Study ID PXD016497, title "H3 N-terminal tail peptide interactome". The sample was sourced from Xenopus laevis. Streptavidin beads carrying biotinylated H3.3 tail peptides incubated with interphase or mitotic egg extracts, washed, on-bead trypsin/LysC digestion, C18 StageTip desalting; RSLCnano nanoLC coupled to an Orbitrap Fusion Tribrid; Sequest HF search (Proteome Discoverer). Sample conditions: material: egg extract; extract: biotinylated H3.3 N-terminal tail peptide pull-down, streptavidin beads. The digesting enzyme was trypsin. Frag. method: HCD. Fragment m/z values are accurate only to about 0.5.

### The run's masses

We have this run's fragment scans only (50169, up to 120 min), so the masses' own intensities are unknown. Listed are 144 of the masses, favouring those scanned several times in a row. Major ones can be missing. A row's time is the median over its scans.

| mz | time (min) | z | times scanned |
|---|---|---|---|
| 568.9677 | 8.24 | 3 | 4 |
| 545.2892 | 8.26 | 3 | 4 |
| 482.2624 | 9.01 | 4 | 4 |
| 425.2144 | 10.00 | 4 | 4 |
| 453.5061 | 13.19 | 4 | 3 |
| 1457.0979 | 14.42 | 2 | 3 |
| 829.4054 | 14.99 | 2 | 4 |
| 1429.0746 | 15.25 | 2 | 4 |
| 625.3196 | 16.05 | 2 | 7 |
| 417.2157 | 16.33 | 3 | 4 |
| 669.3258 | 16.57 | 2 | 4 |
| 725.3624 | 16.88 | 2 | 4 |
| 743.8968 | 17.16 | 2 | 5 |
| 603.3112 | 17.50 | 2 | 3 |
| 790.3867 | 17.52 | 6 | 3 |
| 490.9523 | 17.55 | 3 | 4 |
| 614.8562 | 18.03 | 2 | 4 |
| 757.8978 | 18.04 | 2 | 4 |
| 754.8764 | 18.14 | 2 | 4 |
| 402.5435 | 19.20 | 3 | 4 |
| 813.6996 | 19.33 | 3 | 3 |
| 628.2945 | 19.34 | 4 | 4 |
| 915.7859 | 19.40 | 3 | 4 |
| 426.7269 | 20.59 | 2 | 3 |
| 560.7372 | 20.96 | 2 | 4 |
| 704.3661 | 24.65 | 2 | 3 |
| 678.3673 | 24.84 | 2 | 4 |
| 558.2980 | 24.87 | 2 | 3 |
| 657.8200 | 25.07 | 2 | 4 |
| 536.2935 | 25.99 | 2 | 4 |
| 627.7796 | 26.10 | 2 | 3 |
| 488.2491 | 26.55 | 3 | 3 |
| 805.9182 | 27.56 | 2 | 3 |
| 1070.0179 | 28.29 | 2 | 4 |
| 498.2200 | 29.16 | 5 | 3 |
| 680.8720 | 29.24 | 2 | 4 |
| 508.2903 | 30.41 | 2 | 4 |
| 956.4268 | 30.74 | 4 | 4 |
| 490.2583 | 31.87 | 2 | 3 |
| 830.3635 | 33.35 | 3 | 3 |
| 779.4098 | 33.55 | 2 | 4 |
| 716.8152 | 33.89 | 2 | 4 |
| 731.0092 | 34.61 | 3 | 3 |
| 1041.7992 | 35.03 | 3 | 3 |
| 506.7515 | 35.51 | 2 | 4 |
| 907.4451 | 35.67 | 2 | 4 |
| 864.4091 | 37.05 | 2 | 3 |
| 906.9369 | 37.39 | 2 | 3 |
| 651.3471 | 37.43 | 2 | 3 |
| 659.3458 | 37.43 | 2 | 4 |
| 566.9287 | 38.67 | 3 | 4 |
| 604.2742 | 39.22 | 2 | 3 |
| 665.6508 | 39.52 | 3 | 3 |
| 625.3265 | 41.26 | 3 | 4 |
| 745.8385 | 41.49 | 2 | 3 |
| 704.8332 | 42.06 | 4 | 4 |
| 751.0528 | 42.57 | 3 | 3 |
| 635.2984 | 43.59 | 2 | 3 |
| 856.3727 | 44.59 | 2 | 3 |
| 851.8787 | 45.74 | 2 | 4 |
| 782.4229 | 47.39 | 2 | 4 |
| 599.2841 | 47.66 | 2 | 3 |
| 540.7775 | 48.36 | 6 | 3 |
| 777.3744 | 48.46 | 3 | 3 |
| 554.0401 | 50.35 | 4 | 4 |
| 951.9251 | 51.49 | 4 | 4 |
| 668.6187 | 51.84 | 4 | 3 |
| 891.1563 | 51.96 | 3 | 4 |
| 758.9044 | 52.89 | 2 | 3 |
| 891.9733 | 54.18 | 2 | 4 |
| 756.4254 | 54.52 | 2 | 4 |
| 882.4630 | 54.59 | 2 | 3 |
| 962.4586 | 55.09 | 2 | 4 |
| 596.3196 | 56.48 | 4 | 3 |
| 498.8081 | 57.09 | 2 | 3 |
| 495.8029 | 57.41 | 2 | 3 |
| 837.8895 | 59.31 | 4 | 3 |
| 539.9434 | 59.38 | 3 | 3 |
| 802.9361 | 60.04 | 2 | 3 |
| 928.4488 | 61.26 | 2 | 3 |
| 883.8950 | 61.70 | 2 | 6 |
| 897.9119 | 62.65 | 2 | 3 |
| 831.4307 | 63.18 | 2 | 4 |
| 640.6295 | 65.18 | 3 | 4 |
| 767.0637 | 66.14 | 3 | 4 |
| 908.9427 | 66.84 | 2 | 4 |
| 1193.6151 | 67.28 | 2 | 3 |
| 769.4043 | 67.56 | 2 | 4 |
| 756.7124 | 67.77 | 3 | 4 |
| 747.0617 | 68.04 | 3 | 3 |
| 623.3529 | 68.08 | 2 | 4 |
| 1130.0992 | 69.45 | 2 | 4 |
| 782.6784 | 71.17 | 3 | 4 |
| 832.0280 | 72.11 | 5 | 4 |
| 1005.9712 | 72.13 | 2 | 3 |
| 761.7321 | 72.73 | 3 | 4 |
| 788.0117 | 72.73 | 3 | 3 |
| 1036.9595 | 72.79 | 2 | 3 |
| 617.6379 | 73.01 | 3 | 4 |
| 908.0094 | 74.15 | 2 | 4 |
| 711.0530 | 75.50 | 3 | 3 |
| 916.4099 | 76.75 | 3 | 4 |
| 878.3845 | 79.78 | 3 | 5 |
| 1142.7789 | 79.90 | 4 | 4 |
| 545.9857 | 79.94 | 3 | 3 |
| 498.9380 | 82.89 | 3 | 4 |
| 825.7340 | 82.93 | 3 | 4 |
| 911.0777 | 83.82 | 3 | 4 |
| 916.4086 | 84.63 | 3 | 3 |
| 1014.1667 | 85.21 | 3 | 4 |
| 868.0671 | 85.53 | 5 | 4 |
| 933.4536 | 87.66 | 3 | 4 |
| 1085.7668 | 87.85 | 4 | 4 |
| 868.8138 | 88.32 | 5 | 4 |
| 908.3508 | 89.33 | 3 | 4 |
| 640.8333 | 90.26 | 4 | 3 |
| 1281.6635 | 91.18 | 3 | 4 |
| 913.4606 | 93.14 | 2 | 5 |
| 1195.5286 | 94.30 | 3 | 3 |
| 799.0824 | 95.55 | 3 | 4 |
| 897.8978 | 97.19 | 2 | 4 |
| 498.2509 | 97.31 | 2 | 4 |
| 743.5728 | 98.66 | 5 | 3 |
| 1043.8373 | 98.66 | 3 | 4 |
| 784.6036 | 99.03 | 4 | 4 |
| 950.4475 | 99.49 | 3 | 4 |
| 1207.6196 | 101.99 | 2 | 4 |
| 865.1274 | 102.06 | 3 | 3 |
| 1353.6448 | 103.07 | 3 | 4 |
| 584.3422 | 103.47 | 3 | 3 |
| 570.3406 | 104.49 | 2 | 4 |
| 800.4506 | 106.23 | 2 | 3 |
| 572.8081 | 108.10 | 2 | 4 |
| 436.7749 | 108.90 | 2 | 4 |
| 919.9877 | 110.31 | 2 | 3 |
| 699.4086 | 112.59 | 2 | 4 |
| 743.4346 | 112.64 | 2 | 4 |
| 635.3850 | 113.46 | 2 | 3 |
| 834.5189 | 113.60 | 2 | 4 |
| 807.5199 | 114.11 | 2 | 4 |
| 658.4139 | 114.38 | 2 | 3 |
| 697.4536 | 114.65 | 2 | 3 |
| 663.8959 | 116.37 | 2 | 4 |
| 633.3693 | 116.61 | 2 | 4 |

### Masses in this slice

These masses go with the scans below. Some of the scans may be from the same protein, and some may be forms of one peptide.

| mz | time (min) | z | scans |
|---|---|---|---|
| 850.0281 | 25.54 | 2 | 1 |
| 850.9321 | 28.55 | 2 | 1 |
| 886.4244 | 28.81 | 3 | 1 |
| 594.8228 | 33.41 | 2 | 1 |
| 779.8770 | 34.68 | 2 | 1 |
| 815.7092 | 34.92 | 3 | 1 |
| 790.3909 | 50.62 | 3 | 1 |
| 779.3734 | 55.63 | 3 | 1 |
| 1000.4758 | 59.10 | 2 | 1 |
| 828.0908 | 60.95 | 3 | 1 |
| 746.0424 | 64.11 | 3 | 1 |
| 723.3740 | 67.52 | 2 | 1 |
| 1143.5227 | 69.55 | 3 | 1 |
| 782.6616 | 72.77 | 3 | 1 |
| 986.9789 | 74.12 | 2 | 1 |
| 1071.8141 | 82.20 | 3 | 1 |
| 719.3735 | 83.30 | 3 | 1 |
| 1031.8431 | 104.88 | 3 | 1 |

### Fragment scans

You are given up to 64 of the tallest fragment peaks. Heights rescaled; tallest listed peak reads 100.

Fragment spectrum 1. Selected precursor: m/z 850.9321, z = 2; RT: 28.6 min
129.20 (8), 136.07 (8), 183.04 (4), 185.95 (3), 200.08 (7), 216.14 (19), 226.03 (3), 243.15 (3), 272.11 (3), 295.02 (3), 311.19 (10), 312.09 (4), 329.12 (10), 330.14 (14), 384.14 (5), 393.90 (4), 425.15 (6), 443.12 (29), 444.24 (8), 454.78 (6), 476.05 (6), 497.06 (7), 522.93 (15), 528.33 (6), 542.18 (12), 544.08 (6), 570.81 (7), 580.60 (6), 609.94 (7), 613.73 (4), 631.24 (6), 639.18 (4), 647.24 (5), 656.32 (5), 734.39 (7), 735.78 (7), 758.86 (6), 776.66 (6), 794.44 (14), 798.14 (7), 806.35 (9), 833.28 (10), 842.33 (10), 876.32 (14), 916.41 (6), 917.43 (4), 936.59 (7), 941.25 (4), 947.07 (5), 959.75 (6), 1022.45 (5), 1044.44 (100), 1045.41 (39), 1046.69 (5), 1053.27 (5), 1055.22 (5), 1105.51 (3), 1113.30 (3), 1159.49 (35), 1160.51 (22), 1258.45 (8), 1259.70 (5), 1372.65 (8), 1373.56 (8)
Marked peaks:
y6	647.24
y7	734.39
y9	876.32
y11	1044.44
y11 2+	522.93
y12	1159.49
y13	1258.45
y14	1372.65
y16 2+	794.44
b3	329.12
b4	443.12
b5	542.18
b2-H2O	183.04
b3-H2O	311.19
b4-H2O	425.15
b6-H2O	639.18
b4 isotope	444.24
y11 isotope	1045.41
y12 isotope	1160.51
y14 isotope	1373.56
Likeliest peptide: [Acetyl]-ASQNVDPAAASSVASRK (99%)

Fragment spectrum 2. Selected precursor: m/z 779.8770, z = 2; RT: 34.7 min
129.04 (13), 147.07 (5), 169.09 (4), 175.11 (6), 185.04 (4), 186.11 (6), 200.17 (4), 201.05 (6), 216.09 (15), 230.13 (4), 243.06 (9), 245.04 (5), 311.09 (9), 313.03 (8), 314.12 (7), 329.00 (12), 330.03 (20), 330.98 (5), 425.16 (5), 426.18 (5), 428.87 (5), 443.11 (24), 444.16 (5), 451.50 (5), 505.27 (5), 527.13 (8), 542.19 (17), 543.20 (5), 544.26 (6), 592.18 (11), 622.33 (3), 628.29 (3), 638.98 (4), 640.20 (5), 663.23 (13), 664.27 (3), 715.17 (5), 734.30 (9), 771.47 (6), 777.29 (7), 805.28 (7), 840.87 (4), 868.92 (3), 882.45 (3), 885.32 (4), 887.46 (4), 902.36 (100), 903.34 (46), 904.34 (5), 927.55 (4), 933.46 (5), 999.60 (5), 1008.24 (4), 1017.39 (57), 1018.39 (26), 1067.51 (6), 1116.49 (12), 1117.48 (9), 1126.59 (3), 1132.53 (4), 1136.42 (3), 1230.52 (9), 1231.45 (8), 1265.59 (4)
Marked peaks:
y1	175.11
y5	505.27
y6	592.18
y7	663.23
y8	734.30
y9	805.28
y10	902.36
y11	1017.39
y12	1116.49
y13	1230.52
b2	201.05
b3	329.00
b4	443.11
b5	542.19
y3-NH3	330.03
y10-NH3	885.32
b3-H2O	311.09
b4-H2O	425.16
b4-NH3	426.18
b6-NH3	640.20
b4 isotope	444.16
b5 isotope	543.20
y7 isotope	664.27
y10 isotope	903.34
y11 isotope	1018.39
y12 isotope	1117.48
y13 isotope	1231.45
Likeliest peptide: [Acetyl]-ASQNVDPAAASSATAR (99%)

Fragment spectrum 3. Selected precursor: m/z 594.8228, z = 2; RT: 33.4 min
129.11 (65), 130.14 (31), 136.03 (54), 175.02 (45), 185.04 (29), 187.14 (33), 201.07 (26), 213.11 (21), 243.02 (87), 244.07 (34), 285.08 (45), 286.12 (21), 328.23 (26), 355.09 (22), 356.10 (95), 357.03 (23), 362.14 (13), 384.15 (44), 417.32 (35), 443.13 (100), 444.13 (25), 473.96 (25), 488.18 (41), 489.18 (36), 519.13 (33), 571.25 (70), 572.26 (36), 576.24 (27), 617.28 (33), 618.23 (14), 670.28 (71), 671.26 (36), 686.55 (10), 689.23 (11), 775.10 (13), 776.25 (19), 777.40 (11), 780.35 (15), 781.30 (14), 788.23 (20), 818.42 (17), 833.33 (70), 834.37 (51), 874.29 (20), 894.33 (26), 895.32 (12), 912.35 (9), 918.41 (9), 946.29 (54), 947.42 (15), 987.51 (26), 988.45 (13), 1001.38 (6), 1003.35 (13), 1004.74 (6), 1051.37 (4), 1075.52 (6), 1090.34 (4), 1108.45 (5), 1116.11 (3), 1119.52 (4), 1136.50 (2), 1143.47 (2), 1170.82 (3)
Marked peaks:
y1	175.02
y4	443.13
y5	571.25
y6	670.28
y7	833.33
y7 2+	417.32
y8	946.29
y8 2+	473.96
y9	1075.52
b2	243.02
b3	356.10
b4	519.13
b5	618.23
imm. Y	136.03
b3 isotope	357.03
y4 isotope	444.13
y6 isotope	671.26
y8 isotope	947.42
Likeliest peptide: [Acetyl]-AELYVKPGNR (99%)

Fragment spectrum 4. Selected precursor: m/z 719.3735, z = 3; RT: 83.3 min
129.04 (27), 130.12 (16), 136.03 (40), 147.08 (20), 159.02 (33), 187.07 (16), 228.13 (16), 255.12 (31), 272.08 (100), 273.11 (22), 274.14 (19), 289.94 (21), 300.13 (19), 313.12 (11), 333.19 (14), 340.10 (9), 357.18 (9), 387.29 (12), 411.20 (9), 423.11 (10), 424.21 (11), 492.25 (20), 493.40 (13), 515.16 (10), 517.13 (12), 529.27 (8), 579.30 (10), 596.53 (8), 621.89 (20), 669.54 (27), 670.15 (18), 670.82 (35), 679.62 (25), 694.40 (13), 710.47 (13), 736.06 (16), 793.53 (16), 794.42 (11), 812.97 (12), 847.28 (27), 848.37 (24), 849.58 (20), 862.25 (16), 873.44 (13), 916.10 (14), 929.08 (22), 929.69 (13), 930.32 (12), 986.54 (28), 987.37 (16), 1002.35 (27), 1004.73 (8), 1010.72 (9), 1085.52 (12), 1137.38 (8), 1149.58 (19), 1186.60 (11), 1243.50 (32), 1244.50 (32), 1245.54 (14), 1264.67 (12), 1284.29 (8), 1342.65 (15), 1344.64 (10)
Marked peaks:
y1	147.08
y4	579.30
y5	694.40
y7	986.54
y8	1085.52
y9	1186.60
y10	1243.50
y11	1342.65
y13 2+	736.06
y14 2+	793.53
y17 2+	929.08
b2	300.13
b3	357.18
y1-H2O	129.04
a2	272.08
imm. Y	136.03
imm. W	159.02
y7 isotope	987.37
Likeliest peptide: WIGTIDGAVGTVYEDLRYK (99%)

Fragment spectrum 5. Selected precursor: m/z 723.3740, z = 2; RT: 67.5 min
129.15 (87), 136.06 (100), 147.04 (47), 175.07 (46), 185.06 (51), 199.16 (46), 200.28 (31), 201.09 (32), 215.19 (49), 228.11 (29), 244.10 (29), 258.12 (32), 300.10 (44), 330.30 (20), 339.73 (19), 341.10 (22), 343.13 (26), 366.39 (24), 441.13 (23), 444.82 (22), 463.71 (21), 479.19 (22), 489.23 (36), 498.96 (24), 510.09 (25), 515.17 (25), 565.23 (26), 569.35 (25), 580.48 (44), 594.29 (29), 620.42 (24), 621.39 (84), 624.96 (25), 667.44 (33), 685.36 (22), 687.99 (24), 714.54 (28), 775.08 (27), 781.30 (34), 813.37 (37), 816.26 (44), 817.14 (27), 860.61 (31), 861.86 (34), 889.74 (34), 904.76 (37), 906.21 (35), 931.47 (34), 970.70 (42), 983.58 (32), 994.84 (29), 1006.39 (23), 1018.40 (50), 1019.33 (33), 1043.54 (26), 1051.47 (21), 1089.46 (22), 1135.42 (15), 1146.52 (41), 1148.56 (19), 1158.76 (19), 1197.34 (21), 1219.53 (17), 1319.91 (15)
Marked peaks:
y1	175.07
y7	931.47
y8	1018.40
y8 2+	510.09
y9	1146.52
b2	201.09
b3	300.10
b5 or y4	515.17
y6 or b7	816.26
precursor-H2O 2+	714.54
y8 isotope	1019.33
Likeliest peptide: LSVQSDWDQVLR (90%)

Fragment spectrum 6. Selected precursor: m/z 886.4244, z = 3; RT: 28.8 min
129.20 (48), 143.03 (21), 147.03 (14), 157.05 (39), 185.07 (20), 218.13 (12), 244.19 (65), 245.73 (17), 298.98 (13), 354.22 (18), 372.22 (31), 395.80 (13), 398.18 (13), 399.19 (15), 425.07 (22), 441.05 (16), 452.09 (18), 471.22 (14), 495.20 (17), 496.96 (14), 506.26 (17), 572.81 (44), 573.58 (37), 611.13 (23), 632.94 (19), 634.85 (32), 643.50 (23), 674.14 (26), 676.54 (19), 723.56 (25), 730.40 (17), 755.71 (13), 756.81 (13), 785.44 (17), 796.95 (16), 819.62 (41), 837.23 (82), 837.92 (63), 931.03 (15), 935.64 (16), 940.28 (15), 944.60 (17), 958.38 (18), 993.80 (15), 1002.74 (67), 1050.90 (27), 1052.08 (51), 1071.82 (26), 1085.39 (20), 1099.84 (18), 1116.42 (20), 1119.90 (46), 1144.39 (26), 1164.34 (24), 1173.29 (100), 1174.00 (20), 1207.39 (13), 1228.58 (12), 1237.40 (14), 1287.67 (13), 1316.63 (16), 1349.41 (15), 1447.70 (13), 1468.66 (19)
Marked peaks:
y1	147.03
y2	244.19
y3	372.22
y4	471.22
y16 2+	1002.74
y17 2+	1052.08
y18 2+	1116.42
y19 2+	1144.39
y20 2+	1173.29
y21 2+	1237.40
b2	185.07
b21 2+	1207.39
b22 3+	837.92
y1-H2O	129.20
y3-H2O	354.22
a2	157.05
Likeliest peptide: LAQGGQVNLDMEDHRDEDYVKPK (99%)

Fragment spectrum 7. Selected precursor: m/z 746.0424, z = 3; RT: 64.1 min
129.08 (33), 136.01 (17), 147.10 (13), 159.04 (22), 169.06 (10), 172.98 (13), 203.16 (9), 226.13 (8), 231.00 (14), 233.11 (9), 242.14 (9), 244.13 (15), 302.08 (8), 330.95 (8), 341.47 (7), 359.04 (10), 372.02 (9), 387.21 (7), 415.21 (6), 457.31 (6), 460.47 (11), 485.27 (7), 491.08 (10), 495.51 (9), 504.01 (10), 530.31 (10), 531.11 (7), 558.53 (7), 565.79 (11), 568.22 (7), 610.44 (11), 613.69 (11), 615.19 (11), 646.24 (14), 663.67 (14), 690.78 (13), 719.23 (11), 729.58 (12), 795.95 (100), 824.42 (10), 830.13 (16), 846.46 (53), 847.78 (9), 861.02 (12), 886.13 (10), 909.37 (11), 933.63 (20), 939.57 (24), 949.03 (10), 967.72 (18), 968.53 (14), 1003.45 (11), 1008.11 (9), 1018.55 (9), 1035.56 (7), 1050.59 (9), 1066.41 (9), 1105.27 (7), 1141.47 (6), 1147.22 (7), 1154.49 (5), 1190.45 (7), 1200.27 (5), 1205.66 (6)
Marked peaks:
y3	387.21
y10 2+	530.31
y11 2+	565.79
y12 3+	415.21
y13 2+	690.78
y15 2+	795.95
y16 2+	846.46
y17 2+	939.57
y19 2+	1003.45
b2	231.00
b3	302.08
b4	359.04
b6	646.24
y4-NH3	485.27
a2	203.16
imm. W	159.04
Likeliest peptide: DDAGWTPLHIAASAGRDDIVR (99%)

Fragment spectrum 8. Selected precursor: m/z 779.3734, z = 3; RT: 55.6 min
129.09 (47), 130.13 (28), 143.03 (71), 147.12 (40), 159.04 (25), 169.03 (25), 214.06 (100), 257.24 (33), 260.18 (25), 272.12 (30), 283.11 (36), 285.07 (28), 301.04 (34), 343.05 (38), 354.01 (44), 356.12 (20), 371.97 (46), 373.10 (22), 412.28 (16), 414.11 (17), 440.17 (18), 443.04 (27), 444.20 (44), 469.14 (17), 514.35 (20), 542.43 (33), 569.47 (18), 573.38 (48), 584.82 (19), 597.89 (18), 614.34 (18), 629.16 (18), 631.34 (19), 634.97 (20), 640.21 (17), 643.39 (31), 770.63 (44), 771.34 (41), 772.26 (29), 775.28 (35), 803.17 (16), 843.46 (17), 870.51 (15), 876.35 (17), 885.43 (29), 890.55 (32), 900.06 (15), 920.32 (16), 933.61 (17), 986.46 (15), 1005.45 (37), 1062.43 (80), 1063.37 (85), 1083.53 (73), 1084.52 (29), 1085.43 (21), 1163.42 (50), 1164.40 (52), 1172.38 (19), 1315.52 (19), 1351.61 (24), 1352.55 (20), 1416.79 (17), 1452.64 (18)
Marked peaks:
y1	147.12
y2	260.18
y4	444.20
y5	573.38
y7	775.28
y8	890.55
y9	1005.45
y10	1062.43
y11	1163.42
y13	1351.61
y14	1452.64
b2	143.03
b3	214.06
b4	285.07
b5	371.97
b6	443.04
b7	514.35
b8	643.39
b10	771.34
y1-H2O	129.09
y3-NH3	356.12
y13 isotope	1352.55
Likeliest peptide: AAAASAAEAGITSTTGDDSDEALLK (99%)

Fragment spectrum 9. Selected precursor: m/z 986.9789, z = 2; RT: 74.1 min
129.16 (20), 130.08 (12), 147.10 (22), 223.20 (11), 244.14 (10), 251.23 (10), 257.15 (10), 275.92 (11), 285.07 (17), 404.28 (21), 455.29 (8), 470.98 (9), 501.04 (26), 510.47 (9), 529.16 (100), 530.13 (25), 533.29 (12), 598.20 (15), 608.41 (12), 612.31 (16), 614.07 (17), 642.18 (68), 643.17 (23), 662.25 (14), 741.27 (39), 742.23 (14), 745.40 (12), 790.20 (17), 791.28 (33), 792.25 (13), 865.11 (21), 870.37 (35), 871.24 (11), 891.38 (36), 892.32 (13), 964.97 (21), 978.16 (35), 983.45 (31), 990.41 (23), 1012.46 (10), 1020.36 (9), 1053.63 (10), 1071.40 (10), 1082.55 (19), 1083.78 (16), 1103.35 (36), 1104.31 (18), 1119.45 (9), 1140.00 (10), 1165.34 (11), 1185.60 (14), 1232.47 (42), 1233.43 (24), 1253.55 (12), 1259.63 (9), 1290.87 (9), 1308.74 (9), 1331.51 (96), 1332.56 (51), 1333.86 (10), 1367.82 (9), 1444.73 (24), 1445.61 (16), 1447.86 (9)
Marked peaks:
y1	147.10
y4	404.28
y5	533.29
y6	662.25
y7	790.20
y8	891.38
y9	990.41
y10	1103.35
y11	1232.47
y12	1331.51
y13	1444.73
y14 2+	791.28
y15 2+	865.11
b4	529.16
b5	642.18
b6	741.27
b7	870.37
b8	983.45
b9	1082.55
y1-H2O	129.16
precursor-H2O 2+	978.16
b4 isotope	530.13
b5 isotope	643.17
b6 isotope	742.23
b7 isotope	871.24
y8 isotope	892.32
y10 isotope	1104.31
y11 isotope	1233.43
y12 isotope	1332.56
y13 isotope	1445.61
Likeliest peptide: DEFHIVEIVTQEEGAEK (99%)

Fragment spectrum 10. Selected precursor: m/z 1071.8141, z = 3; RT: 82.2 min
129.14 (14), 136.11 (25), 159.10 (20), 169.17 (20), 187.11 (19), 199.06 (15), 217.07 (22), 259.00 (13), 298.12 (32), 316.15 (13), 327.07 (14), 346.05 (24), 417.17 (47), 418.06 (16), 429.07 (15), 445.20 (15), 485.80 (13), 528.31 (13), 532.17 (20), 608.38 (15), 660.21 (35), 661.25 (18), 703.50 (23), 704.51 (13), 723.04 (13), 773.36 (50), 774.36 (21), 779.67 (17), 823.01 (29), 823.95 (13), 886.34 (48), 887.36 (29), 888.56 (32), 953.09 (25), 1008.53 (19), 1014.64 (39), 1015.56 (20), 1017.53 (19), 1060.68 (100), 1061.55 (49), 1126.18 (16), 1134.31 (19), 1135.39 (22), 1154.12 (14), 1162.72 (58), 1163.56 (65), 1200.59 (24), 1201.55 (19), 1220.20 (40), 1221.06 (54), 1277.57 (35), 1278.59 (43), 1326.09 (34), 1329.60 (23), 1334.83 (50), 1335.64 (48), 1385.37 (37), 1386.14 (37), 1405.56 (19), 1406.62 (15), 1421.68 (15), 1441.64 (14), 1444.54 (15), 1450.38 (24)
Marked peaks:
y3	417.17
y4	532.17
y6	773.36
y7	886.34
y8	1014.64
y9	1200.59
y10	1329.60
y11	1444.54
y11 2+	723.04
y13 2+	823.01
y14 2+	888.56
y15 2+	953.09
y17 2+	1060.68
y18 2+	1134.31
y19 2+	1162.72
y20 2+	1220.20
y22 2+	1334.83
y23 2+	1385.37
b2	187.11
b3	316.15
b4	445.20
b21 2+	1221.06
b3-H2O	298.12
y5 or b6	660.21
y21 2+ or b22 2+	1277.57
y3 isotope	418.06
y6 isotope	774.36
y7 isotope	887.36
y8 isotope	1015.56
y9 isotope	1201.55
Likeliest peptide: VSEETNDDGFSQEMSLDEWKLLQDQNR (99%)

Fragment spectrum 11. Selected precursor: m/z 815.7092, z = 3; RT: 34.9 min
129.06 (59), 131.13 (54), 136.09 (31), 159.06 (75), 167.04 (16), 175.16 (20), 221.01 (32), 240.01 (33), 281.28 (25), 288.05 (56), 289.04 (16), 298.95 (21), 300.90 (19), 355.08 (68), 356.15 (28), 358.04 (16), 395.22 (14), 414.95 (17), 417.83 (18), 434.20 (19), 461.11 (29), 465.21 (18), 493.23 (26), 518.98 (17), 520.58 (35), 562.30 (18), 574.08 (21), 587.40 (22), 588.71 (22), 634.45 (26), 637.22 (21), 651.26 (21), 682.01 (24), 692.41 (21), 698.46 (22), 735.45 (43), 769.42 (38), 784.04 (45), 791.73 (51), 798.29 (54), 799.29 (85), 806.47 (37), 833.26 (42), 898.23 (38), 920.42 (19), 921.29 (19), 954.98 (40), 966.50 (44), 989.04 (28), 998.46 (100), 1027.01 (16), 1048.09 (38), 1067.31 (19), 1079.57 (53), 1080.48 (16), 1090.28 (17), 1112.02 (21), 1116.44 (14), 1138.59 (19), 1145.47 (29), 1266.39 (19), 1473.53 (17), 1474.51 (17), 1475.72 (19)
Marked peaks:
y1	175.16
y3	434.20
y4	562.30
y7	920.42
y8	1067.31
y12 2+	769.42
y13 2+	833.26
y14 2+	898.23
y16 2+	998.46
y17 2+	1079.57
b2	159.06
b3	288.05
b6	651.26
y16-H2O 2+	989.04
a2	131.13
imm. Y	136.09
Likeliest peptide: SAEYSIEKPMEIM[Oxidation]DQDKQMR (85%); SAEYSIEKPM[Oxidation]EIMDQDKQMR (10%)
The peaks do not settle the modification site.

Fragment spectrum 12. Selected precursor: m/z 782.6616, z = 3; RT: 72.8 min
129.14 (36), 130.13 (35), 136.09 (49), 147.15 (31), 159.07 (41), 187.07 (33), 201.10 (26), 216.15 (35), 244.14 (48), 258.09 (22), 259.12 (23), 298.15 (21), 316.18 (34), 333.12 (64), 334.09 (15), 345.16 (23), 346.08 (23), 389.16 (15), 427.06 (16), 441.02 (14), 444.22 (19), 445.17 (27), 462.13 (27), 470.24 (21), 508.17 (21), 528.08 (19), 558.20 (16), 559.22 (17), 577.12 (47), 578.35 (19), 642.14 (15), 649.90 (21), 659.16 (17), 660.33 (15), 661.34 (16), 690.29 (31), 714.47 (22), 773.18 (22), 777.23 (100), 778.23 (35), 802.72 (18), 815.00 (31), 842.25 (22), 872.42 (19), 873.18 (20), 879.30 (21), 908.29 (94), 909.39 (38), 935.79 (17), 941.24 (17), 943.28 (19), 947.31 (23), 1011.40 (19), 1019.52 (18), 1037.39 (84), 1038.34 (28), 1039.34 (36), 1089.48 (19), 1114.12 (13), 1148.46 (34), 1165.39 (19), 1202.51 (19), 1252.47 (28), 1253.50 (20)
Relative to scan 10, the neutral mass is about 867.46 Da lighter. Recurring here: scan 10's b2, b3 and b4. Shifted by that mass, divided by the ion's charge: scan 10's y8 to 147.15 (y1 here), y9 to 333.12 (y2 here), y10 to 462.13 (y3 here), y11 to 577.12 (y4 here), y13 2+ to 389.16 (y6 2+ here).
Marked peaks:
y1	147.15
y2	333.12
y3	462.13
y4	577.12
y5	690.29
y6	777.23
y6 2+	389.16
y7	908.29
y8	1037.39
y9	1165.39
y10	1252.47
b2	187.07
b3	316.18
b4	445.17
b9	947.31
y3-H2O	444.22
y4-H2O	559.22
y9-NH3	1148.46
b3-H2O	298.15
b4-H2O	427.06
b5-H2O	528.08
b6-H2O	642.14
b8-NH3	873.18
imm. W	159.07
y6 isotope	778.23
y7 isotope	909.39
y8 isotope	1038.34
y10 isotope	1253.50
Likeliest peptide: VSEETNDDGFSQEMSLDEWK (99%)

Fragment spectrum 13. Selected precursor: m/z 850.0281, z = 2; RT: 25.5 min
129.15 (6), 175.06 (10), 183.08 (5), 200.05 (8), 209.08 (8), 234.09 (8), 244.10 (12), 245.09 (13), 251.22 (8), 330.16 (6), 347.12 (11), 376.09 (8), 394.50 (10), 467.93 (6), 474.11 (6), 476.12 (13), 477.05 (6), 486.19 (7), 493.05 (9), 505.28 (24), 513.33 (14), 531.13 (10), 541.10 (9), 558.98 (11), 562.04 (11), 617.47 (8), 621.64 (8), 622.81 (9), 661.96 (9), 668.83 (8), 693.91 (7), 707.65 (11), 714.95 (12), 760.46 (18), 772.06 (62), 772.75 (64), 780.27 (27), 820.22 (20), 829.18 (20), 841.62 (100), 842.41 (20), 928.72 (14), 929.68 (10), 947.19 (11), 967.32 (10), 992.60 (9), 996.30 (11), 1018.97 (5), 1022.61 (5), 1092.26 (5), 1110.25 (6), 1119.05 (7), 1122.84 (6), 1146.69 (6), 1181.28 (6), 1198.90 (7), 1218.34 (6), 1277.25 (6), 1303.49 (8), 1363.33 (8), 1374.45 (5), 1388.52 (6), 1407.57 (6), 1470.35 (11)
Marked peaks: nothing assigned
Likeliest peptide: none found

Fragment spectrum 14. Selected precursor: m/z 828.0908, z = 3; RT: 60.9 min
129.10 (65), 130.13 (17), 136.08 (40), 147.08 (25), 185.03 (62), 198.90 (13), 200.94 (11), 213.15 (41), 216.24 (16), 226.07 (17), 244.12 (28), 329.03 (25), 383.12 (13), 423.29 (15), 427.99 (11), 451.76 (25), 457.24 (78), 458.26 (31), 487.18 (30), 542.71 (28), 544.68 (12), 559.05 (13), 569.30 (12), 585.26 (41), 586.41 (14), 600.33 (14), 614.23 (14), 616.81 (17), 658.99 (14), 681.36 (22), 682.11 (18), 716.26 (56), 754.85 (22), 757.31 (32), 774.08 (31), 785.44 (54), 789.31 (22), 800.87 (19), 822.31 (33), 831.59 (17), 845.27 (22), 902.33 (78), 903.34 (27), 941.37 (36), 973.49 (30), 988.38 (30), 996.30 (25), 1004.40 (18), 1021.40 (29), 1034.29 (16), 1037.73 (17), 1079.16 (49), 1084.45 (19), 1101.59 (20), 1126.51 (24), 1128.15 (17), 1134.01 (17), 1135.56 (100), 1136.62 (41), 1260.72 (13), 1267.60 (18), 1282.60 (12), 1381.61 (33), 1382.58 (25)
Marked peaks:
y1	147.08
y4	457.24
y5	585.26
y6	716.26
y7	845.27
y8	902.33
y8 2+	451.76
y9	973.49
y9 2+	487.18
y10	1101.59
y17 2+	1021.40
y17 3+	681.36
y18 2+	1079.16
y19 3+	757.31
b2	213.15
b8	988.38
b11	1381.61
y1-H2O	129.10
y10-NH3	1084.45
y19-H2O 2+	1126.51
b17-H2O 2+	1004.40
a2	185.03
b4-H2O or y7 2+	423.29
b9 or y19 2+	1135.56
precursor-H2O 3+	822.31
imm. Y	136.08
y4 isotope	458.26
y5 isotope	586.41
y8 isotope	903.34
b11 isotope	1382.58
Likeliest peptide: VLIDVREYFMDQAGEMKPGRK (99%)

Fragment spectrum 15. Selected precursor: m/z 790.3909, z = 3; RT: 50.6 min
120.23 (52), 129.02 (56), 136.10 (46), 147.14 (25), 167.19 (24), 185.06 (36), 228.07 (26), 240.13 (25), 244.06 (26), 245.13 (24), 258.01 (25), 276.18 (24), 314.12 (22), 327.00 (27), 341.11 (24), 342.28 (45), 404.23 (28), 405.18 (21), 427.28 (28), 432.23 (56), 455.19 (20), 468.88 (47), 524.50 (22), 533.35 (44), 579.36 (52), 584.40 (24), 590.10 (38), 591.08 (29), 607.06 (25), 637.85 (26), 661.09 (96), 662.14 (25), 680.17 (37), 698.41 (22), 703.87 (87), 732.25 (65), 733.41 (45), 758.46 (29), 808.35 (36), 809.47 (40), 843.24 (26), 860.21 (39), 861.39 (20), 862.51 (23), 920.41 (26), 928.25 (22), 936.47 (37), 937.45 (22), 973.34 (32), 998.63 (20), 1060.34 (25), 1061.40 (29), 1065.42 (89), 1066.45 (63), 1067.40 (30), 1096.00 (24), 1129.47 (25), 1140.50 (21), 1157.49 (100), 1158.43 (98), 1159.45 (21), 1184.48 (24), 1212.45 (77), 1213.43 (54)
Marked peaks:
y1	147.14
y2	276.18
y3	404.23
y5	590.10
y6	661.09
y7	732.25
y8	860.21
y9	973.34
y10	1060.34
y11	1157.49
y11 2+	579.36
b5	680.17
b6	808.35
b7	936.47
b7 2+	468.88
b8	1065.42
b9	1212.45
y1-H2O	129.02
y8-NH3	843.24
y11-NH3	1140.50
a3	342.28
a9	1184.48
imm. F	120.23
imm. Y	136.10
y6 isotope	662.14
y8 isotope	861.39
b7 isotope	937.45
b8 isotope	1066.45
b9 isotope	1213.43
Likeliest peptide: VNRYFQQEFPSLQAAGEQEK (99%)

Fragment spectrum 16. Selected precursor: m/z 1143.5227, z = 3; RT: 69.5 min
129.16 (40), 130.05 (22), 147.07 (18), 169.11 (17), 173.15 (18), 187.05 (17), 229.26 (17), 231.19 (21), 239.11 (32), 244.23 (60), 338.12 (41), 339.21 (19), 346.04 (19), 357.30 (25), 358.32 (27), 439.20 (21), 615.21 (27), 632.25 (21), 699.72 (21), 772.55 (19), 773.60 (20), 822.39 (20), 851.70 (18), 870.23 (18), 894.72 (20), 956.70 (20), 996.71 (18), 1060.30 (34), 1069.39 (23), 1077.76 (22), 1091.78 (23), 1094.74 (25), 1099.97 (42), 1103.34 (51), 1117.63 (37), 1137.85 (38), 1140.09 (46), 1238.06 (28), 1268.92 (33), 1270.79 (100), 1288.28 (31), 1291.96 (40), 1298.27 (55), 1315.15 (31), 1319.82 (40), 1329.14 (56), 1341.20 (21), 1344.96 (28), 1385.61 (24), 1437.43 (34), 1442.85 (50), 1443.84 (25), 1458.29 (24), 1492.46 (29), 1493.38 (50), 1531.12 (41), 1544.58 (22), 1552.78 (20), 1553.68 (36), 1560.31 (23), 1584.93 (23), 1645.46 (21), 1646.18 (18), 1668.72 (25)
Relative to scan 10, this peptide measures about 215.13 Da heavier. The peaks in common include scan 10's b2. Shifted by that mass, divided by the ion's charge: scan 10's y3 to 632.25 (y5 here), y10 to 1544.58 (y12 here), y15 2+ to 1060.30 (y17 2+ here).
Marked peaks:
y1	147.07
y5	632.25
y12	1544.58
y17 2+	1060.30
y23 2+	1385.61
b2	187.05
y1-H2O	129.16
b2-H2O	169.11
precursor-H2O 3+	1137.85
Likeliest peptide: VSEETNDDGFSQEMSLDEWKLLQDQNRSK (90%)

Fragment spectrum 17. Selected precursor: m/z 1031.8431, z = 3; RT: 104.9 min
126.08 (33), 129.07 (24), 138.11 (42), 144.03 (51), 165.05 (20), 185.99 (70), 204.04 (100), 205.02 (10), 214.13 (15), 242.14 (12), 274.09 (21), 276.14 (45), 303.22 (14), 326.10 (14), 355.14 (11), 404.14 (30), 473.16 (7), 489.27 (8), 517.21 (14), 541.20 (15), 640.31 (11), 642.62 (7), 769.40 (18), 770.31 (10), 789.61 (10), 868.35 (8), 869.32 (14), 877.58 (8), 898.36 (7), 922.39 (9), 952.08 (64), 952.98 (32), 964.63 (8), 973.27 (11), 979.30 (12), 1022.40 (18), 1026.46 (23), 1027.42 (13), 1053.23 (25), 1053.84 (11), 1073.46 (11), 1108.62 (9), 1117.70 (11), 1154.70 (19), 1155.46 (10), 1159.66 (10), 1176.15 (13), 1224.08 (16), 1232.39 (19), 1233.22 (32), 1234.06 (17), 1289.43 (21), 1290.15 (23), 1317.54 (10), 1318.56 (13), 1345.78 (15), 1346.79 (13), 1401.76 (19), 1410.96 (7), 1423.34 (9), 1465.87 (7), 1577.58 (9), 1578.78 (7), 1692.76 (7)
Marked peaks:
y2	303.22
y4	541.20
y5	640.31
y6	769.40
y7	868.35
y9	1026.46
y10	1154.70
y11	1317.54
y13 2+	789.61
y14	1692.76
y16 2+	952.08
y18 2+	1053.23
y19 2+	1117.70
y21 2+	1232.39
y22 2+	1289.43
y23 2+	1345.78
b2	276.14
b3	404.14
b4	517.21
b12	1401.76
y1-H2O	129.07
y19-H2O 2+	1108.62
b23-H2O 2+	1318.56
a4	489.27
y6 isotope	770.31
y9 isotope	1027.42
Likeliest peptide: FQQLLDDESDPLDFLYQSAVEVTHRK (99%)

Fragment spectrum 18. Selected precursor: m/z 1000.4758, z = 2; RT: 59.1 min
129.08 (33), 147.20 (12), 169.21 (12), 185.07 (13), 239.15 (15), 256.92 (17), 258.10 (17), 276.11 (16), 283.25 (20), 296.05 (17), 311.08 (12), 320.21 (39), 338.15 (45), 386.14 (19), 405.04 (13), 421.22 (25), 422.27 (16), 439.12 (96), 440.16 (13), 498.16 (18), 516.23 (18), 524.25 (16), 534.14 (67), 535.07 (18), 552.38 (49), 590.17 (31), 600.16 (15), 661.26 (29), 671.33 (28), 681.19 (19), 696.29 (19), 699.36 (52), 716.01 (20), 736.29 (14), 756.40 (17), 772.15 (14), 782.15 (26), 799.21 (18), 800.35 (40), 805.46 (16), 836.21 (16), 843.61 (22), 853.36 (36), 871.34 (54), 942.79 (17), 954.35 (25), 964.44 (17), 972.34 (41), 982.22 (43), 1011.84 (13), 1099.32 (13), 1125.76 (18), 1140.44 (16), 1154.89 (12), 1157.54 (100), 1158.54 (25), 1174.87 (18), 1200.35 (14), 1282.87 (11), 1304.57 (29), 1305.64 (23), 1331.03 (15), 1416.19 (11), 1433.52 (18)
Against scan 15, the neutral mass is about 369.21 Da lighter. The peaks in common include that scan's y1, y2, y5, y6 and y11. Moved by the same mass: scan 15's b5 to 311.08 (b2 here), b6 to 439.12 (b3 here), b8 to 696.29 (b5 here).
Marked peaks:
y1	147.20
y2	276.11
y5	590.17
y6	661.26
y11	1157.54
y12	1304.57
y13	1433.52
b2	311.08
b3	439.12
b5	696.29
b9	1140.44
y1-H2O	129.08
y3-H2O	386.14
y4-NH3	516.23
b3-H2O	421.22
b3 isotope	440.16
y11 isotope	1158.54
y12 isotope	1305.64
Likeliest peptide: YFQQEFPSLQAAGEQEK (99%)

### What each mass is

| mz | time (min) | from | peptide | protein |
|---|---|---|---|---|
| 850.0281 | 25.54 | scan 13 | not assigned | - |
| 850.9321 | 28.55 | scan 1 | [Acetyl]-ASQNVDPAAASSVASRK | ube2c |
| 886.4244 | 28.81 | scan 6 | LAQGGQVNLDMEDHRDEDYVKPK | nsfl1c.L |
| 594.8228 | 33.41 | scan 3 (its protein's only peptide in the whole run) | [Acetyl]-AELYVKPGNR | Steroid receptor RNA activator 1 (A0A8J1MKL8) (rests on one peptide) |
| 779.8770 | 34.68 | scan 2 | [Acetyl]-ASQNVDPAAASSATAR | a variant or close relative of ube2c |
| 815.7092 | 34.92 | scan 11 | SAEYSIEKPMEIM[Oxidation]DQDKQMR (site uncertain) | habp4.S |
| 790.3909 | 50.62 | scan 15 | VNRYFQQEFPSLQAAGEQEK | prrc2c.L |
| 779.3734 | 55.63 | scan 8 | AAAASAAEAGITSTTGDDSDEALLK | a variant or close relative of Xrpn10c |
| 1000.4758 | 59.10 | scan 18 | YFQQEFPSLQAAGEQEK | prrc2c.L |
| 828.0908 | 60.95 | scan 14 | VLIDVREYFMDQAGEMKPGRK | sub1.S |
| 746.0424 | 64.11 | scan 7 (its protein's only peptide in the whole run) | DDAGWTPLHIAASAGRDDIVR | 26S proteasome non-ATPase regulatory subunit 10 (A0A974C393) (rests on one peptide) |
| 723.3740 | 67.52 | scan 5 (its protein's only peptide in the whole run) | LSVQSDWDQVLR | Proteasomal ATPase-associated factor 1 (A0A974H4W7) (rests on one peptide) |
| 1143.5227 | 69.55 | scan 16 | VSEETNDDGFSQEMSLDEWKLLQDQNRSK | habp4.S |
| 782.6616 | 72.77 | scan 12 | VSEETNDDGFSQEMSLDEWK | habp4.S |
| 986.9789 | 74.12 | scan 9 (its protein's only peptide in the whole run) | DEFHIVEIVTQEEGAEK | npm2.L (rests on one peptide) |
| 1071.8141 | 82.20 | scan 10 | VSEETNDDGFSQEMSLDEWKLLQDQNR | habp4.S |
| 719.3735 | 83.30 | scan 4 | WIGTIDGAVGTVYEDLRYK | ube2c |
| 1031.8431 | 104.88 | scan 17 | FQQLLDDESDPLDFLYQSAVEVTHRK | habp4.S |

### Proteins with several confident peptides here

- Scans 1, 2 and 4: 3 peptides of Ubiquitin-conjugating enzyme E2 C (ube2c, P56616) or of its close relatives.
- Scans 10, 11, 12, 16 and 17: 5 peptides of Intracellular hyaluronan-binding protein 4.S (habp4.S, Q6NRY1). These scans cover residues 30-55, 140-159 and 248-276 of its 379 residues.
- Scans 15 and 18: 2 peptides of protein PRRC2C isoform X1 (prrc2c.L, A0A8J0UXG1). These scans cover residues 142-161 of its 2773 residues.